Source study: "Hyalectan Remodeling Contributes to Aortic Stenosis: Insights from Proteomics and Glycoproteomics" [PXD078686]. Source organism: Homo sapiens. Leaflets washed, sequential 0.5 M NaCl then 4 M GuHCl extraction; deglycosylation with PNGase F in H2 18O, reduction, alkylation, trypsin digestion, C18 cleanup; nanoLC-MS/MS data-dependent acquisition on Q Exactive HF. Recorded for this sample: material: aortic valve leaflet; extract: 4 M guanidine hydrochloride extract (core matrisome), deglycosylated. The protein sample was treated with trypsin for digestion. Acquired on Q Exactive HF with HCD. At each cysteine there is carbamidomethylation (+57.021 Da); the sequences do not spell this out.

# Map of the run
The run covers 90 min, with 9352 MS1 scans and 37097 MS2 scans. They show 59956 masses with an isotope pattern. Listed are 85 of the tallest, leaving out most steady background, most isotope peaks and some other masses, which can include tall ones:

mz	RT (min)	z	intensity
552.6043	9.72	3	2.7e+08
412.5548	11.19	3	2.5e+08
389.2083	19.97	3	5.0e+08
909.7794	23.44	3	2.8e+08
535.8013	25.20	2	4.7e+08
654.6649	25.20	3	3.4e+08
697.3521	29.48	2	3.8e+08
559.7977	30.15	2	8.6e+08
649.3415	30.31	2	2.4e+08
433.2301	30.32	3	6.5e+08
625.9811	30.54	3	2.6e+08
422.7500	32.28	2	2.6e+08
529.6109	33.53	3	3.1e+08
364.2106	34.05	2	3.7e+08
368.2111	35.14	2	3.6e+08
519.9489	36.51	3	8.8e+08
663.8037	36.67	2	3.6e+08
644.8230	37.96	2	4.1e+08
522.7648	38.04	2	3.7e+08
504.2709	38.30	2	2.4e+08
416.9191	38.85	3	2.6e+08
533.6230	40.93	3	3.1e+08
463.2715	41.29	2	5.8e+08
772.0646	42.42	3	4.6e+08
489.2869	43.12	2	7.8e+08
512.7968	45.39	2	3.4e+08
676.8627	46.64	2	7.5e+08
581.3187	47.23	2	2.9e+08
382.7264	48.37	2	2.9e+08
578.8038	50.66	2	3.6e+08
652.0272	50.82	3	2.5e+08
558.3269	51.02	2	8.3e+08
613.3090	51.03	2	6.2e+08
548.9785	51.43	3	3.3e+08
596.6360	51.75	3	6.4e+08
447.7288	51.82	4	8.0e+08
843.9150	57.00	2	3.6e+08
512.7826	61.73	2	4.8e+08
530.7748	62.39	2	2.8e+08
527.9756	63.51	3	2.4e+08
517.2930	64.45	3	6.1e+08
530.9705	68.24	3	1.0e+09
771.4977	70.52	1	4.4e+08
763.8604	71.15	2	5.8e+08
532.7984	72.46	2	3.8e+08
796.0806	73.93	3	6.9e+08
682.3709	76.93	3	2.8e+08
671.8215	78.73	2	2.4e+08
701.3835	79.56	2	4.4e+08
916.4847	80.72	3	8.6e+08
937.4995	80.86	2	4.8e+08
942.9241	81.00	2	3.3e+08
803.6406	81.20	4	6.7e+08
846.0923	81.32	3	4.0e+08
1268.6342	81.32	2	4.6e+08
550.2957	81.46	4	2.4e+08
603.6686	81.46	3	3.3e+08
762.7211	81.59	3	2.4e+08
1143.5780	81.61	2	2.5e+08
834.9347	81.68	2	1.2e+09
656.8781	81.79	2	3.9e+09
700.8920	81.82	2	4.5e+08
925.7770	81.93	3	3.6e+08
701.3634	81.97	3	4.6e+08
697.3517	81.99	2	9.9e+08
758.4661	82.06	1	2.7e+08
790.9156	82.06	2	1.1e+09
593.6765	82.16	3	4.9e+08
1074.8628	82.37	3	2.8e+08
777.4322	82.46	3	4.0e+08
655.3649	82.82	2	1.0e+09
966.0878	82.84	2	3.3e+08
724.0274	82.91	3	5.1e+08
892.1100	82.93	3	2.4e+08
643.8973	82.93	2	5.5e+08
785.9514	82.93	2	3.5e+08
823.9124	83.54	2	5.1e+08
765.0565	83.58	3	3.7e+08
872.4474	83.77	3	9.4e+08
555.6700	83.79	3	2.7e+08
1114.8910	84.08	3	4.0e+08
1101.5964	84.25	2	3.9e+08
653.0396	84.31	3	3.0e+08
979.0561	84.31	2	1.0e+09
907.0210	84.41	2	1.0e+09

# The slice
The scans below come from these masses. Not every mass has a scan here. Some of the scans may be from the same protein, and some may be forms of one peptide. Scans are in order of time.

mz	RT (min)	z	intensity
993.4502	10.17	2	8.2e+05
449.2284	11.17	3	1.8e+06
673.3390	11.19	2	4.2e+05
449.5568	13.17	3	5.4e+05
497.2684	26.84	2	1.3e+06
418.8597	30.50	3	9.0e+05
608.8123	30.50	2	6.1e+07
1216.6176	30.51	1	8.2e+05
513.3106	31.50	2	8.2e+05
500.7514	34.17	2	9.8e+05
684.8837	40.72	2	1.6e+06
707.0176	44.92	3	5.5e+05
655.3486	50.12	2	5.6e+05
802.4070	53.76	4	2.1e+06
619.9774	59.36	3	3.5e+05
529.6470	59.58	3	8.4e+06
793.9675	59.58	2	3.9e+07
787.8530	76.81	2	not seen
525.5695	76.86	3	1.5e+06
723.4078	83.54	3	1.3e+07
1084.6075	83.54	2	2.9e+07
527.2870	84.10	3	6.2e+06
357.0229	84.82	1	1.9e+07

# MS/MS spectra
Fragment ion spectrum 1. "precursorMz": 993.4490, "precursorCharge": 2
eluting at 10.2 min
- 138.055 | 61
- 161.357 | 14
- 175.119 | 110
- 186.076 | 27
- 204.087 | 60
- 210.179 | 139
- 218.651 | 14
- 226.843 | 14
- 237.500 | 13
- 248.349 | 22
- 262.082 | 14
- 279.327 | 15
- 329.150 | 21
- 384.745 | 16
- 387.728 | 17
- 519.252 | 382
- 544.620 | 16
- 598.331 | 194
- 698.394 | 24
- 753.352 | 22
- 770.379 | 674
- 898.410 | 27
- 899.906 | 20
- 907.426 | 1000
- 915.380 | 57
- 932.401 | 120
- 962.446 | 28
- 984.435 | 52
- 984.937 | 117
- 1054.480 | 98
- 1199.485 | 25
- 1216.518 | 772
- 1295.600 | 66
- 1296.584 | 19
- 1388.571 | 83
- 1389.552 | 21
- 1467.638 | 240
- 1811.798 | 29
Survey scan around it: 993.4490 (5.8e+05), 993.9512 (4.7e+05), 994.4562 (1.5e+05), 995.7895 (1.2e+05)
Peaks accounted for: 175.119 (y1+ +R); 519.252 (y4+ +SQE); 932.401 (y8+); 1216.518 (y11+ +P(ox)GN); 1388.571 (y13+ +GD); 907.426 (y17++); 329.150 (b4+); 598.331 (b6+ +IR); 770.379 (b8+ +GD); 1054.480 (b11+ +P(ox)GN); 1467.638 (b15+); 1811.798 (b18+ +SQE); 915.380 (y8-NH3+); 1199.485 (y11-NH3+); 898.410 (y17-H2O++); 753.352 (b8-NH3+); 984.435 (precursor-H2O++); 984.937 (precursor-NH3++)
Potential peptides:
1) GDVGIRGDP(ox)GNP(ox)GQDSQER - low
Source protein: Collagen alpha-3(VI) chain (COL6A3, P12111), if the peptide is right

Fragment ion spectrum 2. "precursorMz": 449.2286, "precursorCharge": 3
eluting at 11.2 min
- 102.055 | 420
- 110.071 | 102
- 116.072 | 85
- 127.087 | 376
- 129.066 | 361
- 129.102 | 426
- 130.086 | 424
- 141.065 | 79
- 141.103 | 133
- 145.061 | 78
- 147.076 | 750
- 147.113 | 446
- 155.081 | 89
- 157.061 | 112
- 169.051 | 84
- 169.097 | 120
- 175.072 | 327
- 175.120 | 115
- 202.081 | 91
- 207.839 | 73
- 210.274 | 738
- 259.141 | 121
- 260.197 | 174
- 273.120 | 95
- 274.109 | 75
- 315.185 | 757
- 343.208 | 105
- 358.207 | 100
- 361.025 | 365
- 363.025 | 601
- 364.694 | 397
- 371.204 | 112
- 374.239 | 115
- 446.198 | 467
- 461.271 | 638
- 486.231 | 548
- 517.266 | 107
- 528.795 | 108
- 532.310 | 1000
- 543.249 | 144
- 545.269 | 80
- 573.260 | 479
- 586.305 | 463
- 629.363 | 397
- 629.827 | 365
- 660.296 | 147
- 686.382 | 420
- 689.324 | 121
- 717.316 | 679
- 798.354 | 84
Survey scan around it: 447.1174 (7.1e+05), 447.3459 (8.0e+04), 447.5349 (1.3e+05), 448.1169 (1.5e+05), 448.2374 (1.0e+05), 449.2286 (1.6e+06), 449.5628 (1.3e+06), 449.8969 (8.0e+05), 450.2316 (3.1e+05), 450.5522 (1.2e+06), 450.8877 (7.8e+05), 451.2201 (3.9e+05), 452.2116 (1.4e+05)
Peaks accounted for: 147.113 (y1+ +K); 260.197 (y2+ +L); 374.239 (y3+ +N); 461.271 (y4+ +S); 532.310 (y5+ +A); 629.363 (y6+ +P); 315.185 (y6++); 686.382 (y7+ +G); 528.795 (y10++ +RVD); 586.305 (y11++ +D); 629.827 (y12++ +S); 175.072 (b2+ +SS); 446.198 (b4+ +DR); 545.269 (b5+ +V); 660.296 (b6+ +D); 717.316 (b7+ +G); 129.102 (y1-H2O+); 130.086 (y1-NH3+); 157.061 (b2-H2O+); 147.076 (a2+); 689.324 (a7+); 127.087 (GP-CO internal); 141.103 (PA-CO internal); 155.081 (GP internal); 169.097 (PA internal); 202.081 (SN internal); 273.120 (ASN internal); 371.204 (DRV internal); 486.231 (DRVD internal)
Potential peptides:
1) SSDRVDGPASNLK - high
Source protein: Collagen alpha-3(VI) chain (COL6A3, P12111)

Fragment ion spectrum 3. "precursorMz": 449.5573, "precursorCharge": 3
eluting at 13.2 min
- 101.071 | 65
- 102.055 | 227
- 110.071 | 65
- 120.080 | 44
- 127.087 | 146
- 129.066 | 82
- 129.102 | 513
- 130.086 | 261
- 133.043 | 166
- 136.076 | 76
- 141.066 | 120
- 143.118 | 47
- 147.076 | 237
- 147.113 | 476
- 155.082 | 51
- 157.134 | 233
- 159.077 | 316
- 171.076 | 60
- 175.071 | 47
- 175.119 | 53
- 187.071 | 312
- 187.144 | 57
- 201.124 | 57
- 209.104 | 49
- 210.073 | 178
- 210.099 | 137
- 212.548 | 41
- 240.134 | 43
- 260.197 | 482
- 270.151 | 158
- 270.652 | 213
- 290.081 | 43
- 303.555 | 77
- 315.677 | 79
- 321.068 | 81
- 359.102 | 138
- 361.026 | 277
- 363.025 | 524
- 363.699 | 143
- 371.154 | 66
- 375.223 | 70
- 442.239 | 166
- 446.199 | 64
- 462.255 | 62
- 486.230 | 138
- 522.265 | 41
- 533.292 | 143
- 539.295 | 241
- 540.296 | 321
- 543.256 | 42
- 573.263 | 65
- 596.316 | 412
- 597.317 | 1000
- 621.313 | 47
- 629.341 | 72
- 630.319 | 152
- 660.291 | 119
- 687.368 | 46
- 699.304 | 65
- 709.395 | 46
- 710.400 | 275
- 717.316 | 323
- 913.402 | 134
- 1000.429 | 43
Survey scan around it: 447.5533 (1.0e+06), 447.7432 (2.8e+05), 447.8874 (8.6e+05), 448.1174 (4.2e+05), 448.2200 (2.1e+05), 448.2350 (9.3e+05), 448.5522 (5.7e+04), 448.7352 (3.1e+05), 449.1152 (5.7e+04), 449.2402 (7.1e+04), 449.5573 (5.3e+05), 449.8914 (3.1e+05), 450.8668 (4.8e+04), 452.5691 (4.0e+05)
Relative to scan 2, the neutral mass is about 0.99 Da heavier. The peaks in common include scan 2's b2+, b4+, b6+, b7+, y1+ and y2+. Moved by the same mass, divided by the ion's charge: that scan's y3+ to 375.223, y4+ to 462.255, y5+ to 533.292, y6++ to 315.677, y7+ to 687.368.
Peaks accounted for: 147.113 (y1+ +K); 260.197 (y2+ +L); 375.223 (y3+ +N(deam)); 462.255 (y4+ +S); 533.292 (y5+ +A); 315.677 (y6++ +P); 687.368 (y7+ +G); 630.319 (y12++); 175.071 (b2+ +SS); 446.199 (b4+ +DR); 660.291 (b6+ +VD); 717.316 (b7+ +G); 129.102 (y1-H2O+); 130.086 (y1-NH3+); 621.313 (y12-H2O++); 699.304 (b7-H2O+); 147.076 (a2+); 371.154 (PASN(deam) internal); 486.230 (DRVD internal)
Potential peptides:
1) SSDRVDGPASN(deam)LK - high
Source protein: Collagen alpha-3(VI) chain (COL6A3, P12111)

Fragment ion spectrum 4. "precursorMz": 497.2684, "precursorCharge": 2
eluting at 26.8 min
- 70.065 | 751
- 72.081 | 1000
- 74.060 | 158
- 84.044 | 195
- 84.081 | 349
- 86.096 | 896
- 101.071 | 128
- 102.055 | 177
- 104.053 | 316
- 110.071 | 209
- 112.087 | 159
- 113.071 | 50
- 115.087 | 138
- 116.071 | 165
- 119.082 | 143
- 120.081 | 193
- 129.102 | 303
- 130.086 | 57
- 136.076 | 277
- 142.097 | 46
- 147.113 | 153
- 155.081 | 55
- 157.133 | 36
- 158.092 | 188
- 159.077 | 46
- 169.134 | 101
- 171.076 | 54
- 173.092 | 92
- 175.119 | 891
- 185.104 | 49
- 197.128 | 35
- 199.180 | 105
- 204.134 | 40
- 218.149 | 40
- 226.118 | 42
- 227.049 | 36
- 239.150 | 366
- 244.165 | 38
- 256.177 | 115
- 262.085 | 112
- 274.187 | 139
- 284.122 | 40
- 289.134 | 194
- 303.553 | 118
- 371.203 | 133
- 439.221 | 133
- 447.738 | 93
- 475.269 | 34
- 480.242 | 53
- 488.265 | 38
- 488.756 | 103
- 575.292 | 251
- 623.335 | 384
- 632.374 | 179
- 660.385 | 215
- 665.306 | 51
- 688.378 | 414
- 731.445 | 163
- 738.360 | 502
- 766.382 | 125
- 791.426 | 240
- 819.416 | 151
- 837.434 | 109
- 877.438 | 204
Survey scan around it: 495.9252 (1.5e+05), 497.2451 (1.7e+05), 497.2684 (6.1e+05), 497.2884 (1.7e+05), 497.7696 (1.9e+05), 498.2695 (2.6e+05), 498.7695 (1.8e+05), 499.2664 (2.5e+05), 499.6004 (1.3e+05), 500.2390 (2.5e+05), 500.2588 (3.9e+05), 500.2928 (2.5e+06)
Peaks accounted for: 175.119 (y1+ +R); 623.335 (y5+); 738.360 (y6+ +N(deam)); 447.738 (y7++ +R); 256.177 (b2+ +VR); 371.203 (b3+ +N(deam)); 575.292 (b5+ +GF); 688.378 (b6+ +L); 819.416 (b7+ +M); 158.092 (y1-NH3+); 289.134 (y2-NH3+); 877.438 (y7-NH3+); 439.221 (y7-NH3++); 239.150 (b2-NH3+); 660.385 (a6+); 791.426 (a7+); 488.265 (precursor-H2O++); 488.756 (precursor-NH3++); 72.081 (immonium V); 86.096 (immonium L/I); 104.053 (immonium M); 112.087 (immonium R-NH3); 120.081 (immonium F)
Potential peptides:
1) VRN(deam)GFLMR - high
Source protein: Collagen alpha-3(VI) chain (COL6A3, P12111)

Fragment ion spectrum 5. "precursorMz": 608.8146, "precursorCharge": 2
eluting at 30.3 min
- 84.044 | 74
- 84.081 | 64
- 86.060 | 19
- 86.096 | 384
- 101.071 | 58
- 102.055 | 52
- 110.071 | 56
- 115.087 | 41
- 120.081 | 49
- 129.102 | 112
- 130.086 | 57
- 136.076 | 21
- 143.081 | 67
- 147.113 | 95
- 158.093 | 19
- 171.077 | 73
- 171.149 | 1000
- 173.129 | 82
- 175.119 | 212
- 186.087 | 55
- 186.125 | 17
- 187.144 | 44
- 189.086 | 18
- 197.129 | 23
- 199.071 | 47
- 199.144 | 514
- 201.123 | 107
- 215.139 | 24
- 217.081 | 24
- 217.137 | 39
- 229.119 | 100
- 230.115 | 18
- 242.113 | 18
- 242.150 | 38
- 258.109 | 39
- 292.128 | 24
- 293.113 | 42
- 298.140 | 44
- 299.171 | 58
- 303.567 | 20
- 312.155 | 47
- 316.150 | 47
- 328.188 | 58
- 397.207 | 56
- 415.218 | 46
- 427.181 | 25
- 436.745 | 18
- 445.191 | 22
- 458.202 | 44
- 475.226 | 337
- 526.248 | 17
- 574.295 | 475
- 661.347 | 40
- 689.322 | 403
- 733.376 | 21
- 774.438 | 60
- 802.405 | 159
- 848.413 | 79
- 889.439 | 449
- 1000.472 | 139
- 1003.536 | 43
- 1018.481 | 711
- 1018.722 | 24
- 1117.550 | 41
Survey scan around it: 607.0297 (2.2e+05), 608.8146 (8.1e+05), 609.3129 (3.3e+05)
Peaks accounted for: 175.119 (y1+ +R); 475.226 (y4+ +GQD); 574.295 (y5+ +V); 689.322 (y6+ +D); 802.405 (y7+ +L); 889.439 (y8+ +S); 1018.481 (y9+ +E); 1117.550 (y10+ +V); 199.144 (b2+ +VV); 328.188 (b3+ +E); 415.218 (b4+ +S); 158.093 (y1-NH3+); 458.202 (y4-NH3+); 1000.472 (y9-H2O+); 397.207 (b4-H2O+); 171.149 (a2+); 173.129 (SL-CO internal); 186.087 (GQ internal); 189.086 (ES-CO internal); 199.071 (ES-H2O internal); 201.123 (SL internal); 217.081 (ES internal); 229.119 (VE internal); 298.140 (VES-H2O internal); 316.150 (VES internal); 445.191 (ESLD internal); 84.044 (immonium E-H2O); 86.096 (immonium L/I); 101.071 (immonium Q); 102.055 (immonium E)
Potential peptides:
1) VVESLDVGQDR - high
Source protein: Collagen alpha-3(VI) chain (COL6A3, P12111)

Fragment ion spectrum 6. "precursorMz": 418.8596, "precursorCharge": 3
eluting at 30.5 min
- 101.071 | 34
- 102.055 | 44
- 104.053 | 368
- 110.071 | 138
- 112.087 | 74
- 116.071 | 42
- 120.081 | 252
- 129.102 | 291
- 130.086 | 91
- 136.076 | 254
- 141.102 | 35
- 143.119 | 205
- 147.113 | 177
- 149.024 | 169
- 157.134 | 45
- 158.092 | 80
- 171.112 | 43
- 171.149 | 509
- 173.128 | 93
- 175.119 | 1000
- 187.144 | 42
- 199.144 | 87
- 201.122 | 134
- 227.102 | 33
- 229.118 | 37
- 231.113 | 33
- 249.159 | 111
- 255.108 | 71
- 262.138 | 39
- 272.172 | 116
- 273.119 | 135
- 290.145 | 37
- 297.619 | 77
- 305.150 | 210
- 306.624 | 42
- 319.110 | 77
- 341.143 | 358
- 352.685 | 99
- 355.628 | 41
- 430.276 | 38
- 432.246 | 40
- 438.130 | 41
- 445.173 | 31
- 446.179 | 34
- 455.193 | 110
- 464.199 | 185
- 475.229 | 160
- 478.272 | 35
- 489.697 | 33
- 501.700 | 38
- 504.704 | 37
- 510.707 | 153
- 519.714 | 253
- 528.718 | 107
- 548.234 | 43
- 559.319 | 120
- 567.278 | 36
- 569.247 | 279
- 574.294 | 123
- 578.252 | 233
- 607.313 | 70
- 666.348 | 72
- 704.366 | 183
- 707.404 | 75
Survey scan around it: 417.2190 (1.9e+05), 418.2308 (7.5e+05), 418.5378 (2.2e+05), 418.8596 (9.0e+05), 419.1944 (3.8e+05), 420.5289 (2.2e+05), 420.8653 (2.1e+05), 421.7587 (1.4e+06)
Relative to scan 5, this peptide measures about 37.94 Da heavier. Recurring here: that scan's b2+, y1+, y4+ and y5+.
Peaks accounted for: 175.119 (y1+ +R); 290.145 (y2+ +D); 475.229 (y4+ +GQ); 574.294 (y5+ +V); 464.199 (y8++ +SLD(ca)); 528.718 (y9++ +E); 578.252 (y10++ +V); 199.144 (b2+ +VV); 158.092 (y1-NH3+); 273.119 (y2-NH3+); 355.628 (y6-NH3++); 455.193 (y8-H2O++); 519.714 (y9-H2O++); 569.247 (y10-H2O++); 171.149 (a2+); 173.128 (SL-CO internal); 201.122 (SL internal); 229.118 (VE internal); 438.130 (D(ca)VGQ internal); 101.071 (immonium Q); 102.055 (immonium E); 112.087 (immonium R-NH3)
Potential peptides:
1) VVESLDVGQDR with a calcium ion in place of two protons (+37.947 Da); the site is not settled - fairly high
Source protein: Collagen alpha-3(VI) chain (COL6A3, P12111)

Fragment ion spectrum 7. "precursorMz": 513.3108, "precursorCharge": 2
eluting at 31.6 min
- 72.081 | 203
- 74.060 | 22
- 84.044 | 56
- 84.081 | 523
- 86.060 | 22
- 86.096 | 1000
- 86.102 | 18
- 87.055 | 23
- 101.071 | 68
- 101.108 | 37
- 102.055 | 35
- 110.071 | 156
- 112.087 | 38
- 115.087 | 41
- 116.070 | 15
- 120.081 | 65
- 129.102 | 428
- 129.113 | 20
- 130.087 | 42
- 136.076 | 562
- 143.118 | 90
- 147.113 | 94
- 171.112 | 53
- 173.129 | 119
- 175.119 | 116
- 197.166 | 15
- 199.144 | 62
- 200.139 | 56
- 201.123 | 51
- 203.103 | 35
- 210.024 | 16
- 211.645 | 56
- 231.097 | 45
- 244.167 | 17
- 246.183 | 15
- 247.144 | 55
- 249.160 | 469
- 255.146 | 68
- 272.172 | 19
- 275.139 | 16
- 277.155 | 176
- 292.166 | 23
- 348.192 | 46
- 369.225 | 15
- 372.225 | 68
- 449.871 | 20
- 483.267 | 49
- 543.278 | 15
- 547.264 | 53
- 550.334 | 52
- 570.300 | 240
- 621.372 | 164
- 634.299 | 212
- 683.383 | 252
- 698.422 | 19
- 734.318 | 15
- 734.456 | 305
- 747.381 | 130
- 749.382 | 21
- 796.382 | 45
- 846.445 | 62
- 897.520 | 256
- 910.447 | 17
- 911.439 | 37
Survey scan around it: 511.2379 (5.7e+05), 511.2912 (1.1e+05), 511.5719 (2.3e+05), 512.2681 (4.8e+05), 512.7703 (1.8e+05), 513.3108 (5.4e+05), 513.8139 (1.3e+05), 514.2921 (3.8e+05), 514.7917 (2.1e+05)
Peaks accounted for: 175.119 (y1+ +R); 550.334 (y4+ +YLV); 621.372 (y5+ +A); 734.456 (y6+ +I); 897.520 (y7+ +Y); 292.166 (b2+ +KY); 275.139 (b2-NH3+); 101.108 (a1+); 348.192 (YIA internal); 72.081 (immonium V); 84.081 (immonium K-NH3); 86.096 (immonium L/I); 112.087 (immonium R-NH3); 129.113 (immonium R); 136.076 (immonium Y)
Potential peptides:
1) KYIAYLVR - high
Source protein: Collagen alpha-3(VI) chain (COL6A3, P12111)

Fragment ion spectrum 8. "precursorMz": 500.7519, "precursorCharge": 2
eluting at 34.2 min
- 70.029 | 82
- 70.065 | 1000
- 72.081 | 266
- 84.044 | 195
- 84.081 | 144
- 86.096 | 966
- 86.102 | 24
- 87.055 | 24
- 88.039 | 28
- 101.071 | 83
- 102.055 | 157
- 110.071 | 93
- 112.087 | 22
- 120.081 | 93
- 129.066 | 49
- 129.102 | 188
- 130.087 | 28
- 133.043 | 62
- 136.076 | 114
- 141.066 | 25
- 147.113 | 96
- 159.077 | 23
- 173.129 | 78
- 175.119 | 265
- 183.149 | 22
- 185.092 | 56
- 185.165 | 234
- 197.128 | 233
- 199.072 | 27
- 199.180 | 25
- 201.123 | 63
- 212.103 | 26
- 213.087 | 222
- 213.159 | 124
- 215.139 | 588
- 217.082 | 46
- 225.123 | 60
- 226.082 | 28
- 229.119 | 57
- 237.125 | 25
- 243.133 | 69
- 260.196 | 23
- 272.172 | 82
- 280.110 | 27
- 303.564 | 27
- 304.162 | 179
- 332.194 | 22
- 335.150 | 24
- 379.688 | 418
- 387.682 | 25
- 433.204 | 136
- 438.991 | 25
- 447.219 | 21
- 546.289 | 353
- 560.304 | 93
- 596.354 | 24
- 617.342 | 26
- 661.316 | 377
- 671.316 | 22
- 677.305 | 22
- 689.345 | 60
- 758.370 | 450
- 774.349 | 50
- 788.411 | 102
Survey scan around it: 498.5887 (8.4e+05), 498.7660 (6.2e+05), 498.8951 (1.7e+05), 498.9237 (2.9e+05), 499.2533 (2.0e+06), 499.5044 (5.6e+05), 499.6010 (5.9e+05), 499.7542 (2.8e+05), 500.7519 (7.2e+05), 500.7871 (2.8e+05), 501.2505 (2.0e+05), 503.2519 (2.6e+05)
Peaks accounted for: 175.119 (y1+ +R); 304.162 (y2+ +E); 433.204 (y3+ +E); 546.289 (y4+ +I); 661.316 (y5+ +N(deam)); 758.370 (y6+ +P); 379.688 (y6++); 243.133 (b2+ +EL); 225.123 (b2-H2O+); 102.055 (a1+); 215.139 (a2+); 185.092 (PN(deam)-CO internal); 201.123 (N(deam)I-CO internal); 213.087 (PN(deam) internal); 229.119 (N(deam)I internal); 70.065 (immonium P); 84.044 (immonium E-H2O); 86.096 (immonium L/I); 112.087 (immonium R-NH3)
Potential peptides:
1) ELPN(deam)IEER - high
Source protein: Collagen alpha-3(VI) chain (COL6A3, P12111)

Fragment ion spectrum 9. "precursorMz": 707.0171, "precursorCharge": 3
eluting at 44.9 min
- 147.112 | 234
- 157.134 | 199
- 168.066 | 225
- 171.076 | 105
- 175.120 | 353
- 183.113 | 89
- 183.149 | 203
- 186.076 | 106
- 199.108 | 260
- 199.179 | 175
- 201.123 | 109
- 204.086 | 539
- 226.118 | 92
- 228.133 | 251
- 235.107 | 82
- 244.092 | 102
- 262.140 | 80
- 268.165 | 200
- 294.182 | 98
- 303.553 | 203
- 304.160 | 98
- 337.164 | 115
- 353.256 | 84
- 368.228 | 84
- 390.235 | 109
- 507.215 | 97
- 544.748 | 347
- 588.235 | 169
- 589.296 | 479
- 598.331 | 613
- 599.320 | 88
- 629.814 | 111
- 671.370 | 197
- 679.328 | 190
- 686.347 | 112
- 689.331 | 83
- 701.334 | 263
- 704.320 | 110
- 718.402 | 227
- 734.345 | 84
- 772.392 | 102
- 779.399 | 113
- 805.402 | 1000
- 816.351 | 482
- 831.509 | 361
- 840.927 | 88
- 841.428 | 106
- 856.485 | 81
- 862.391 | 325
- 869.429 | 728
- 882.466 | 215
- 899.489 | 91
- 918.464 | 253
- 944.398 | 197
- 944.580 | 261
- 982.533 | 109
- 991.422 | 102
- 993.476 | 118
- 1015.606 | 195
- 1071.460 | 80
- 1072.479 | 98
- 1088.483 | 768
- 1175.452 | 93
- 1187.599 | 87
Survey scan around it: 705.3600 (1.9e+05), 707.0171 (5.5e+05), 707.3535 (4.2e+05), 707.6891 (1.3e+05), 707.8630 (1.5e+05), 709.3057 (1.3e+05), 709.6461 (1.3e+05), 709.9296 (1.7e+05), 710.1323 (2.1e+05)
Peaks accounted for: 147.112 (y1+ +K); 262.140 (y2+ +D); 390.235 (y3+ +K); 718.402 (y6+ +QSI); 831.509 (y7+ +I); 944.580 (y8+ +L); 1015.606 (y9+ +A); 588.235 (b6+); 701.334 (b7+ +I); 816.351 (b8+ +D); 944.398 (b9+ +Q); 1175.452 (b11+ +CA)
Potential peptides:
1) GN(deam)RGDSIDQCALIQSIKDK - fairly high
Source protein: Collagen alpha-3(VI) chain (COL6A3, P12111)

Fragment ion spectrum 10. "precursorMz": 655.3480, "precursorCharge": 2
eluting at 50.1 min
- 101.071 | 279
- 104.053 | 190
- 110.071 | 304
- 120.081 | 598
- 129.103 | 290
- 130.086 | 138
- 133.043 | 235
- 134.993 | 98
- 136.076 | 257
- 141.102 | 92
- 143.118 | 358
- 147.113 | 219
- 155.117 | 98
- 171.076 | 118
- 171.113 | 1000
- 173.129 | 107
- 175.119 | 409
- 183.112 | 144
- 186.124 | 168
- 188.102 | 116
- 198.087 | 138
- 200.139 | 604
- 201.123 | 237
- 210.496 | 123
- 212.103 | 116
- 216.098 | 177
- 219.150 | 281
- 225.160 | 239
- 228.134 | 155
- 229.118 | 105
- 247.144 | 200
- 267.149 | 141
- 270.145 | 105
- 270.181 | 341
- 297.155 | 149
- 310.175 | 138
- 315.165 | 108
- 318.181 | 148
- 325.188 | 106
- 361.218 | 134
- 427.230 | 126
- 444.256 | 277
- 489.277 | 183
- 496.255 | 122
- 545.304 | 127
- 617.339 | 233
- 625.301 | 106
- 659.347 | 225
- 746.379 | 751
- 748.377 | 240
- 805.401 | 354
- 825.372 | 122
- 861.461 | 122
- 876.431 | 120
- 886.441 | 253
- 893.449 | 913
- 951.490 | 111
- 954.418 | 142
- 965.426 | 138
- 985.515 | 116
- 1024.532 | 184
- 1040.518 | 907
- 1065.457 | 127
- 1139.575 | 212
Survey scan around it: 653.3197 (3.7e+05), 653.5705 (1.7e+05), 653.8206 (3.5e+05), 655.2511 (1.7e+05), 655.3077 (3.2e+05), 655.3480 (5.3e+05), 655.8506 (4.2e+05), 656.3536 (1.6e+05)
Peaks accounted for: 444.256 (y4+); 545.304 (y5+ +T); 659.347 (y6+ +N); 746.379 (y7+ +S); 893.449 (y8+ +F); 1040.518 (y9+ +F); 1139.575 (y10+ +V); 171.113 (b2+ +VA); 270.181 (b3+ +V); 427.230 (y4-NH3+); 143.118 (a2+); 188.102 (NT-CO internal); 198.087 (NT-H2O internal); 216.098 (NT internal); 219.150 (VF-CO internal); 247.144 (VF internal); 318.181 (AVF internal); 120.081 (immonium F)
Potential peptides:
1) VAVFFSNTPTRA - high
Source protein: Collagen alpha-3(VI) chain (COL6A3, P12111)

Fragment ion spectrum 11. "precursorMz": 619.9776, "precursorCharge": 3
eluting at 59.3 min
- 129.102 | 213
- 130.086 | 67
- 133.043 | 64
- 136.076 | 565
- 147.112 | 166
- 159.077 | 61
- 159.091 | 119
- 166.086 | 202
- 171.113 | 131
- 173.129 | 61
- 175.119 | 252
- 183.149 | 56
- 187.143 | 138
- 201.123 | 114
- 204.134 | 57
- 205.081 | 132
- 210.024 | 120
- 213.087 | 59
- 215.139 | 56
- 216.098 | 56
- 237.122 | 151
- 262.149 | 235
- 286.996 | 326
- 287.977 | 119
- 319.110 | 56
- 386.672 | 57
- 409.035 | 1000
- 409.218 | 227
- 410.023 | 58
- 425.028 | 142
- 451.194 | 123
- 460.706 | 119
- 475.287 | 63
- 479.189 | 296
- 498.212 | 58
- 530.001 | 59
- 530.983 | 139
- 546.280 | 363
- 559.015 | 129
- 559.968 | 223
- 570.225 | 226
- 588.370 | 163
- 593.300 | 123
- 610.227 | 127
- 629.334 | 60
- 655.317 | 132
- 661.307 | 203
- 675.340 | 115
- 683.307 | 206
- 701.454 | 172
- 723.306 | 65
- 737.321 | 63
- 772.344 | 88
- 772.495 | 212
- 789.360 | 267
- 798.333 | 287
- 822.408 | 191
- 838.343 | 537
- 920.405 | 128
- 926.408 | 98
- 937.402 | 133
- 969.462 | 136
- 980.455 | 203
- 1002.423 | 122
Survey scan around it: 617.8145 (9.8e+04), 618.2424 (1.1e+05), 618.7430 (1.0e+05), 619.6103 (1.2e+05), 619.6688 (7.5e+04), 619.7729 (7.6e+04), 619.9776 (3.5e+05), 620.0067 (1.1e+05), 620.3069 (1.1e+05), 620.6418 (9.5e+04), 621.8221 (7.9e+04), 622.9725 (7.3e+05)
Peaks accounted for: 147.112 (y1+ +K); 475.287 (y4+ +QSI); 588.370 (y5+ +I); 701.454 (y6+ +L); 772.495 (y7+ +A); 570.225 (b6+); 683.307 (b7+ +I); 798.333 (b8+ +D); 129.102 (y1-H2O+); 130.086 (y1-NH3+); 655.317 (a7+); 133.043 (immonium C(cam))
Potential peptides:
1) GN(-nh3)RGDSIDQCALIQSIK - medium
Source protein: Collagen alpha-3(VI) chain (COL6A3, P12111), if the peptide is right

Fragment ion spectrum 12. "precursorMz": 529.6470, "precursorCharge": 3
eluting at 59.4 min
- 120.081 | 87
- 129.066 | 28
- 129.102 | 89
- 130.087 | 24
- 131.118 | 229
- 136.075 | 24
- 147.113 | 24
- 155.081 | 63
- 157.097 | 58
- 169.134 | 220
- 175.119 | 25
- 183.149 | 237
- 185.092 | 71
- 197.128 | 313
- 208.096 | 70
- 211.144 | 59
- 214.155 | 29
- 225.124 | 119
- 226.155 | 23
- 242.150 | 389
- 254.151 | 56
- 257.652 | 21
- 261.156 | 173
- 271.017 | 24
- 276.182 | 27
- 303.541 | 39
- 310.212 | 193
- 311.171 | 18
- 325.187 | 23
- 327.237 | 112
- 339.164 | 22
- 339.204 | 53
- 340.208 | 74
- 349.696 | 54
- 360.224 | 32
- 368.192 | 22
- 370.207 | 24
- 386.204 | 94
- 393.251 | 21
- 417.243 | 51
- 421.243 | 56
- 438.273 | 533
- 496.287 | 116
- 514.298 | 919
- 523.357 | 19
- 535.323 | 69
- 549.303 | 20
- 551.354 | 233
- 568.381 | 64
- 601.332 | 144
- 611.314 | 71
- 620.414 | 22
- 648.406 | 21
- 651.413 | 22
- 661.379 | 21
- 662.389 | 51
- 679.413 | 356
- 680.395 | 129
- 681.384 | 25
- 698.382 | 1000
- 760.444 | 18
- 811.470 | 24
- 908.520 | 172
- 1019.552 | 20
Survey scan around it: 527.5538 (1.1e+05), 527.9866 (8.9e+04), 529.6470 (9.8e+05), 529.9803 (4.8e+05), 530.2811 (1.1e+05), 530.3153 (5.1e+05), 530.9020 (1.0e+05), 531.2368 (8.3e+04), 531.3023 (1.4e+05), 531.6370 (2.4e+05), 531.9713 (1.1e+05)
Peaks accounted for: 147.113 (y1+ +K); 261.156 (y3+ +GG); 360.224 (y4+ +V); 417.243 (y5+ +G); 514.298 (y6+ +P); 257.652 (y6++); 601.332 (y7+ +S); 698.382 (y8+ +P); 349.696 (y8++); 811.470 (y9+ +L); 908.520 (y10+ +P); 242.150 (b2+ +LQ); 339.204 (b3+ +P); 438.273 (b4+ +V); 551.354 (b5+ +L); 679.413 (b6+ +Q); 129.102 (y1-H2O+); 130.087 (y1-NH3+); 1019.552 (y11-NH3+); 225.124 (b2-NH3+); 421.243 (b4-NH3+); 662.389 (b6-NH3+); 214.155 (a2+); 523.357 (a5+); 155.081 (PG internal); 157.097 (GV internal); 169.134 (PV-CO internal); 183.149 (PL-CO internal); 185.092 (PS internal); 197.128 (PV internal); 211.144 (PL internal); 254.151 (PGV internal); 310.212 (PVL internal); 311.171 (PGVG internal); 325.187 (QPV internal); 339.164 (PSPG internal); 368.192 (PGVGG internal); 535.323 (PVLQP internal); 549.303 (PLPSPG internal); 648.406 (PVLQPL internal)
Potential peptides:
1) LQPVLQPLPSPGVGGK - high
Source protein: Collagen alpha-3(VI) chain (COL6A3, P12111)

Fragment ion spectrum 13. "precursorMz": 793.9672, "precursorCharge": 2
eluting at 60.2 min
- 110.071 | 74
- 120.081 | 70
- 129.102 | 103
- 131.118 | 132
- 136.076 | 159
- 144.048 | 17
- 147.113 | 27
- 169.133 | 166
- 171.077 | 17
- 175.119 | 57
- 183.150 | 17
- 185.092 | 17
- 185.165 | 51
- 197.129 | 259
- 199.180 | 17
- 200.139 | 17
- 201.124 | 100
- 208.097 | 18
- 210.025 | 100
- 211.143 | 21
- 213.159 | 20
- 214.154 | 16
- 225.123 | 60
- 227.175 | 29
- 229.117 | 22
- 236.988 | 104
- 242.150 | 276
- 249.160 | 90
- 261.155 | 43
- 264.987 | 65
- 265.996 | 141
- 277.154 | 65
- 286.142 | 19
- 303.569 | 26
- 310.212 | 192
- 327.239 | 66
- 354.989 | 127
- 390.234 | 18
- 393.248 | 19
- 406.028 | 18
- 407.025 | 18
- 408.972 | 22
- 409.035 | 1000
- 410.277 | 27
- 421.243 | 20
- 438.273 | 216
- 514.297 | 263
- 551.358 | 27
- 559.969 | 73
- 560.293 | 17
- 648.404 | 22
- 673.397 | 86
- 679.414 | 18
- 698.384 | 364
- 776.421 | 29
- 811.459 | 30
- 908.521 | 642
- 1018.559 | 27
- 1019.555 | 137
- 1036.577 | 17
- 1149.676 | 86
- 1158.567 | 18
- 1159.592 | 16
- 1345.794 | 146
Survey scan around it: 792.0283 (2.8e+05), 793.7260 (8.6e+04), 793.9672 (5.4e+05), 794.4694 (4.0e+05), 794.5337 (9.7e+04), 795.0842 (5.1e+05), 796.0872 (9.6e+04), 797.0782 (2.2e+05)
Same neutral mass as scan 12, in a different charge state. The peaks in common include scan 12's b5+, b6+, y1+, y3+, y6+, y8+, y9+ and y10+.
Peaks accounted for: 147.113 (y1+ +K); 261.155 (y3+ +GG); 514.297 (y6+ +PGV); 698.384 (y8+ +PS); 811.459 (y9+ +L); 908.521 (y10+ +P); 1036.577 (y11+ +Q); 1149.676 (y12+ +L); 1345.794 (y14+ +PV); 673.397 (y14++); 242.150 (b2+ +LQ); 438.273 (b4+ +PV); 551.358 (b5+ +L); 679.414 (b6+ +Q); 129.102 (y1-H2O+); 1018.559 (y11-H2O+); 1019.555 (y11-NH3+); 225.123 (b2-NH3+); 421.243 (b4-NH3+); 214.154 (a2+); 410.277 (a4+); 169.133 (PV-CO internal); 183.150 (PL-CO internal); 185.092 (PS internal); 185.165 (VL-CO internal); 197.129 (PV internal); 211.143 (PL internal); 213.159 (VL internal); 310.212 (PVL internal); 648.404 (PVLQPL internal)
Potential peptides:
1) LQPVLQPLPSPGVGGK - high
Source protein: Collagen alpha-3(VI) chain (COL6A3, P12111)

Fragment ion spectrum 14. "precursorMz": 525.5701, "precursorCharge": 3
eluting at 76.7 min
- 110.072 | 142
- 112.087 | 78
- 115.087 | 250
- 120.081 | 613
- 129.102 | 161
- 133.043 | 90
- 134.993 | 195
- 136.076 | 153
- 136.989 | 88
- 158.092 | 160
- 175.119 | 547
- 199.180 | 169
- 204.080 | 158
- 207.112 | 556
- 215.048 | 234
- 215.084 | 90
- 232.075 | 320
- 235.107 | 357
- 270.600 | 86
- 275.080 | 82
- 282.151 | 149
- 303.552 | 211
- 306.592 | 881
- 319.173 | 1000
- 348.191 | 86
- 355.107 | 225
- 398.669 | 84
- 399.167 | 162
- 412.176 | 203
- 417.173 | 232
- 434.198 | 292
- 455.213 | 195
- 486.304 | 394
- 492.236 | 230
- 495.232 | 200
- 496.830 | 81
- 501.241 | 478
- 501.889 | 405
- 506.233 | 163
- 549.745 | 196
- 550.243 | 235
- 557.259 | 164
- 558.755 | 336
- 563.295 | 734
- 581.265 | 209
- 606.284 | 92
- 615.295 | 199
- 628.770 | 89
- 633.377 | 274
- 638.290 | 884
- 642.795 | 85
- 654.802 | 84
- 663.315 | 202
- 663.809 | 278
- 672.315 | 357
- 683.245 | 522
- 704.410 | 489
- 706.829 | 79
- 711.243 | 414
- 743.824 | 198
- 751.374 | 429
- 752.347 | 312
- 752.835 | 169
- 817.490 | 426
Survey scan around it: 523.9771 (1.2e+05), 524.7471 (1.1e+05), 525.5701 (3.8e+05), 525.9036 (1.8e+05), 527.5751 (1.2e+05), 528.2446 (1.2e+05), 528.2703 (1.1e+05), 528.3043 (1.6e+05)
Peaks accounted for: 175.119 (y1+ +R); 319.173 (y3+ +GS); 434.198 (y4+ +D); 581.265 (y5+ +F); 638.290 (y6+ +G); 751.374 (y7+ +L); 558.755 (y10++ +D(ca)VI); 615.295 (y11++ +L); 672.315 (y12++ +N); 501.889 (y13+++ +C); 232.075 (b2+ +AC); 711.243 (b6+); 158.092 (y1-NH3+); 417.173 (y4-NH3+); 549.745 (y10-H2O++); 550.243 (y10-NH3++); 606.284 (y11-H2O++); 663.315 (y12-H2O++); 663.809 (y12-NH3++); 743.824 (y13-NH3++); 204.080 (a2+); 275.080 (CN internal); 112.087 (immonium R-NH3); 120.081 (immonium F); 133.043 (immonium C(cam))
Potential peptides:
1) ACNLDVILGFDGSR with a calcium ion in place of two protons (+37.947 Da) (unlocalised) - fairly high
Source protein: Collagen alpha-3(VI) chain (COL6A3, P12111)

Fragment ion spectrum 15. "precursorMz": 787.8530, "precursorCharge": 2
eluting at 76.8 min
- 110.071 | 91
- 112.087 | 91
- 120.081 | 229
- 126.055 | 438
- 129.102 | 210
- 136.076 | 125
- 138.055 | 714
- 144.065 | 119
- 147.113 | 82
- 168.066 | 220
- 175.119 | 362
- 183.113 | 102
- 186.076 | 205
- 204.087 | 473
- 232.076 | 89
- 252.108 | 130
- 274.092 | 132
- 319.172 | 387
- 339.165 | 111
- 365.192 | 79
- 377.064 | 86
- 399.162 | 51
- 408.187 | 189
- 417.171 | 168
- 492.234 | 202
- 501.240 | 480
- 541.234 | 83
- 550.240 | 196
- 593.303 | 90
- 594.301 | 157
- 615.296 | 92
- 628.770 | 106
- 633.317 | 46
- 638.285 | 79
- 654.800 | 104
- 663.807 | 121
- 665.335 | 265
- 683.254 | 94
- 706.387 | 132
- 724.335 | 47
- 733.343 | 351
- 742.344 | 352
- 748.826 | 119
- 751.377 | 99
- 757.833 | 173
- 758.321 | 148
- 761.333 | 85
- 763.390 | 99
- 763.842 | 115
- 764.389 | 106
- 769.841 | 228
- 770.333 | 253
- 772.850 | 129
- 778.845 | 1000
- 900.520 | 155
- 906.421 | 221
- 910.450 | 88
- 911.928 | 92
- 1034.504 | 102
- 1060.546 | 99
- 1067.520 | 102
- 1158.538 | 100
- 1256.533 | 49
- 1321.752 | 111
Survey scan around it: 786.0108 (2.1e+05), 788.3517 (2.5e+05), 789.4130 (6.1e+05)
Same neutral mass and time as scan 14, whose b2+, y3+, y6+, y7+ and y11++ are here too. So this is probably the same peptide, although on its own this scan gives no match.
Peaks accounted for: none
Potential peptides: none found

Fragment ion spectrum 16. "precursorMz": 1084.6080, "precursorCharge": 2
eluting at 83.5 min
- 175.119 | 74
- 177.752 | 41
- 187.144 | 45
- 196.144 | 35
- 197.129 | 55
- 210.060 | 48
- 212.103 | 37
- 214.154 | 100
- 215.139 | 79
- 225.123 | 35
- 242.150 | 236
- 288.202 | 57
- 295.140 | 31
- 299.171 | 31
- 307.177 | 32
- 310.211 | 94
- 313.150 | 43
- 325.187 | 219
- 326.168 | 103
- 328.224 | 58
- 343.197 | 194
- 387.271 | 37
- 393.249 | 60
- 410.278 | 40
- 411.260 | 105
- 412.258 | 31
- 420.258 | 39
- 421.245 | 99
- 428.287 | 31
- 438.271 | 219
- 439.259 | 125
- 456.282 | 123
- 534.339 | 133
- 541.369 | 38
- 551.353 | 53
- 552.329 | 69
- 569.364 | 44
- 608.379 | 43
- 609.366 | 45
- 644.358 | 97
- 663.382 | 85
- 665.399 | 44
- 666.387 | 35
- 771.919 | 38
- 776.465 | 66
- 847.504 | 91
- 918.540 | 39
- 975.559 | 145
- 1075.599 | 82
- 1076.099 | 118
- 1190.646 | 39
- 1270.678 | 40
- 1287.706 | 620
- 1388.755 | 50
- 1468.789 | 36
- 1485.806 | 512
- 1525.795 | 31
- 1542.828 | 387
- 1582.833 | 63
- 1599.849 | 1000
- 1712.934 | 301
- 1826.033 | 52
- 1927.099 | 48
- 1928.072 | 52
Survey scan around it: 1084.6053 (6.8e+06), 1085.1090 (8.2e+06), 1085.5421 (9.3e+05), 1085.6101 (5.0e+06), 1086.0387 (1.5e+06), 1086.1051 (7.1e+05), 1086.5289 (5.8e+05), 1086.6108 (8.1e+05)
Peaks accounted for: 175.119 (y1+ +R); 288.202 (y2+ +L); 387.271 (y3+ +V); 534.339 (y4+ +F); 663.382 (y5+ +E); 776.465 (y6+ +L); 847.504 (y7+ +A); 918.540 (y8+ +A); 975.559 (y9+ +G); 1190.646 (y11+ +NT); 1287.706 (y12+ +P); 644.358 (y12++); 1388.755 (y13+ +T); 1485.806 (y14+ +P); 1542.828 (y15+ +G); 771.919 (y15++); 1599.849 (y16+ +G); 1712.934 (y17+ +L); 242.150 (b2+ +QL); 343.197 (b3+ +T); 456.282 (b4+ +L); 569.364 (b5+ +L); 1270.678 (y12-NH3+); 1468.789 (y14-NH3+); 1525.795 (y15-NH3+); 1582.833 (y16-NH3+); 225.123 (b2-NH3+); 325.187 (b3-H2O+); 326.168 (b3-NH3+); 438.271 (b4-H2O+); 439.259 (b4-NH3+); 551.353 (b5-H2O+); 608.379 (b6-H2O+); 609.366 (b6-NH3+); 665.399 (b7-H2O+); 666.387 (b7-NH3+); 214.154 (a2+); 428.287 (a4+); 541.369 (a5+); 1075.599 (precursor-H2O++); 1076.099 (precursor-NH3++); 187.144 (LT-CO internal); 197.129 (LT-H2O internal); 212.103 (PN internal); 215.139 (LT internal); 295.140 (TPN-H2O internal); 310.211 (LTL-H2O internal); 313.150 (TPN internal); 328.224 (LTL internal)
Potential peptides:
1) QLTLLGGPTPNTGAALEFVLR - high
Source protein: Collagen alpha-3(VI) chain (COL6A3, P12111)

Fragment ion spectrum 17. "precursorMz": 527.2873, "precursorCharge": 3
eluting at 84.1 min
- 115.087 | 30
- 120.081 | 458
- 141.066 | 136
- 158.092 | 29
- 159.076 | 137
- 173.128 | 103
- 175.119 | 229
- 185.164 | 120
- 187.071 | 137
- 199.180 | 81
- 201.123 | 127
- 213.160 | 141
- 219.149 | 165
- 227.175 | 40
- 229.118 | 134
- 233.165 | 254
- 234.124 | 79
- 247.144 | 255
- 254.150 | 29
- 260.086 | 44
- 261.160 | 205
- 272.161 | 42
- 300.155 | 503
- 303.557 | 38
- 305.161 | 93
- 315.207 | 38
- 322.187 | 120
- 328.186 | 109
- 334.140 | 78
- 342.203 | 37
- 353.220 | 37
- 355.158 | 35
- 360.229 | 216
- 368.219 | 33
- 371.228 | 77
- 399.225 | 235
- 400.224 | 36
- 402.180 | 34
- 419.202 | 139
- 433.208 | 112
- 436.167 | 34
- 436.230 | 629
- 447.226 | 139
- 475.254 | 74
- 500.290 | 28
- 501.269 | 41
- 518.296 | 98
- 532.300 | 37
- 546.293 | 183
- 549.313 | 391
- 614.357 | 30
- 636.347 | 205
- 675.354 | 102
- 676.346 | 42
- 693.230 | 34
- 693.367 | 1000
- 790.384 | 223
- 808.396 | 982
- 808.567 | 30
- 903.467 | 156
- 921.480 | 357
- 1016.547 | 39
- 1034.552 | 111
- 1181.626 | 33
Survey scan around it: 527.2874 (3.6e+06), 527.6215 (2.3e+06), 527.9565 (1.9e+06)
Peaks accounted for: 175.119 (y1+ +R); 322.187 (y2+ +F); 436.230 (y3+ +N); 549.313 (y4+ +I); 636.347 (y5+ +S); 693.367 (y6+ +G); 808.396 (y7+ +D); 921.480 (y8+ +L); 1181.626 (y10+ +FL); 187.071 (b2+ +AD); 300.155 (b3+ +I); 399.225 (b4+ +V); 546.293 (b5+ +F); 158.092 (y1-NH3+); 305.161 (y2-NH3+); 419.202 (y3-NH3+); 675.354 (y6-H2O+); 676.346 (y6-NH3+); 790.384 (y7-H2O+); 903.467 (y8-H2O+); 1016.547 (y9-H2O+); 159.076 (a2+); 272.161 (a3+); 371.228 (a4+); 518.296 (a5+); 173.128 (SI-CO internal); 185.164 (IV-CO internal); 199.180 (LL-CO internal); 201.123 (SI internal); 213.160 (IV internal); 219.149 (VF-CO internal); 227.175 (LL internal); 229.118 (DI internal); 233.165 (FL-CO internal); 247.144 (VF internal); 260.086 (DGS internal); 261.160 (FL internal); 328.186 (DIV internal); 342.203 (LLD internal); 360.229 (IVF internal); 475.254 (DIVF internal); 120.081 (immonium F)
Potential peptides:
1) ADIVFLLDGSINFR - high
Source protein: Collagen alpha-3(VI) chain (COL6A3, P12111)

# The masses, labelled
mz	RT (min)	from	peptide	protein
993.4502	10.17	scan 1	GDVGIRGDP(ox)GNP(ox)GQDSQER (only a guess)	COL6A3, if the peptide is right
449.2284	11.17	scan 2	SSDRVDGPASNLK	COL6A3
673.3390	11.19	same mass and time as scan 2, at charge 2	SSDRVDGPASNLK	COL6A3
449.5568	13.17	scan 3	SSDRVDGPASN(deam)LK	COL6A3
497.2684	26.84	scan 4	VRN(deam)GFLMR	COL6A3
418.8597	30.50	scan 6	VVESLDVGQDR with a calcium ion in place of two protons (+37.947 Da) (unlocalised)	COL6A3
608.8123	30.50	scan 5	VVESLDVGQDR	COL6A3
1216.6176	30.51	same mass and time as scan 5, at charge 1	VVESLDVGQDR	COL6A3
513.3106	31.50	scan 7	KYIAYLVR	COL6A3
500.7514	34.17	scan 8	ELPN(deam)IEER	COL6A3
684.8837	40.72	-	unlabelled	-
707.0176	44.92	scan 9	GN(deam)RGDSIDQCALIQSIKDK	COL6A3
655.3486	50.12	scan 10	VAVFFSNTPTRA	COL6A3
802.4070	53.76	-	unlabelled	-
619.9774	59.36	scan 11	GN(-nh3)RGDSIDQCALIQSIK (uncertain)	COL6A3, if the peptide is right
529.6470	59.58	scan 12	LQPVLQPLPSPGVGGK	COL6A3
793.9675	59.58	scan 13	LQPVLQPLPSPGVGGK	COL6A3
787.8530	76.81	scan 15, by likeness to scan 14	ACNLDVILGFDGSR and a calcium ion in place of two protons (+37.947 Da), position not fixed by the fragments	COL6A3
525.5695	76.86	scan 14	ACNLDVILGFDGSR plus a calcium ion in place of two protons (+37.947 Da), site not determined	COL6A3
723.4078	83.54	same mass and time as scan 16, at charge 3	QLTLLGGPTPNTGAALEFVLR	COL6A3
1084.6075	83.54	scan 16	QLTLLGGPTPNTGAALEFVLR	COL6A3
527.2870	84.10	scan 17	ADIVFLLDGSINFR	COL6A3
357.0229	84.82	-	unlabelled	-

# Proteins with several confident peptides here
- Scans 2, 3, 4, 5, 6, 7, 8, 9, 10, 12, 13, 14, 16 and 17: 11 peptides of Collagen alpha-3(VI) chain (COL6A3, P12111). These scans cover residues 952-964, 1054-1064, 1097-1117, 1216-1231, 1601-1608, 1638-1651, 1834-1847, 2368-2386, 2502-2509, 2511-2522 and 2640-2647 of its 3177 residues. Scans 1 and 11 may belong here too.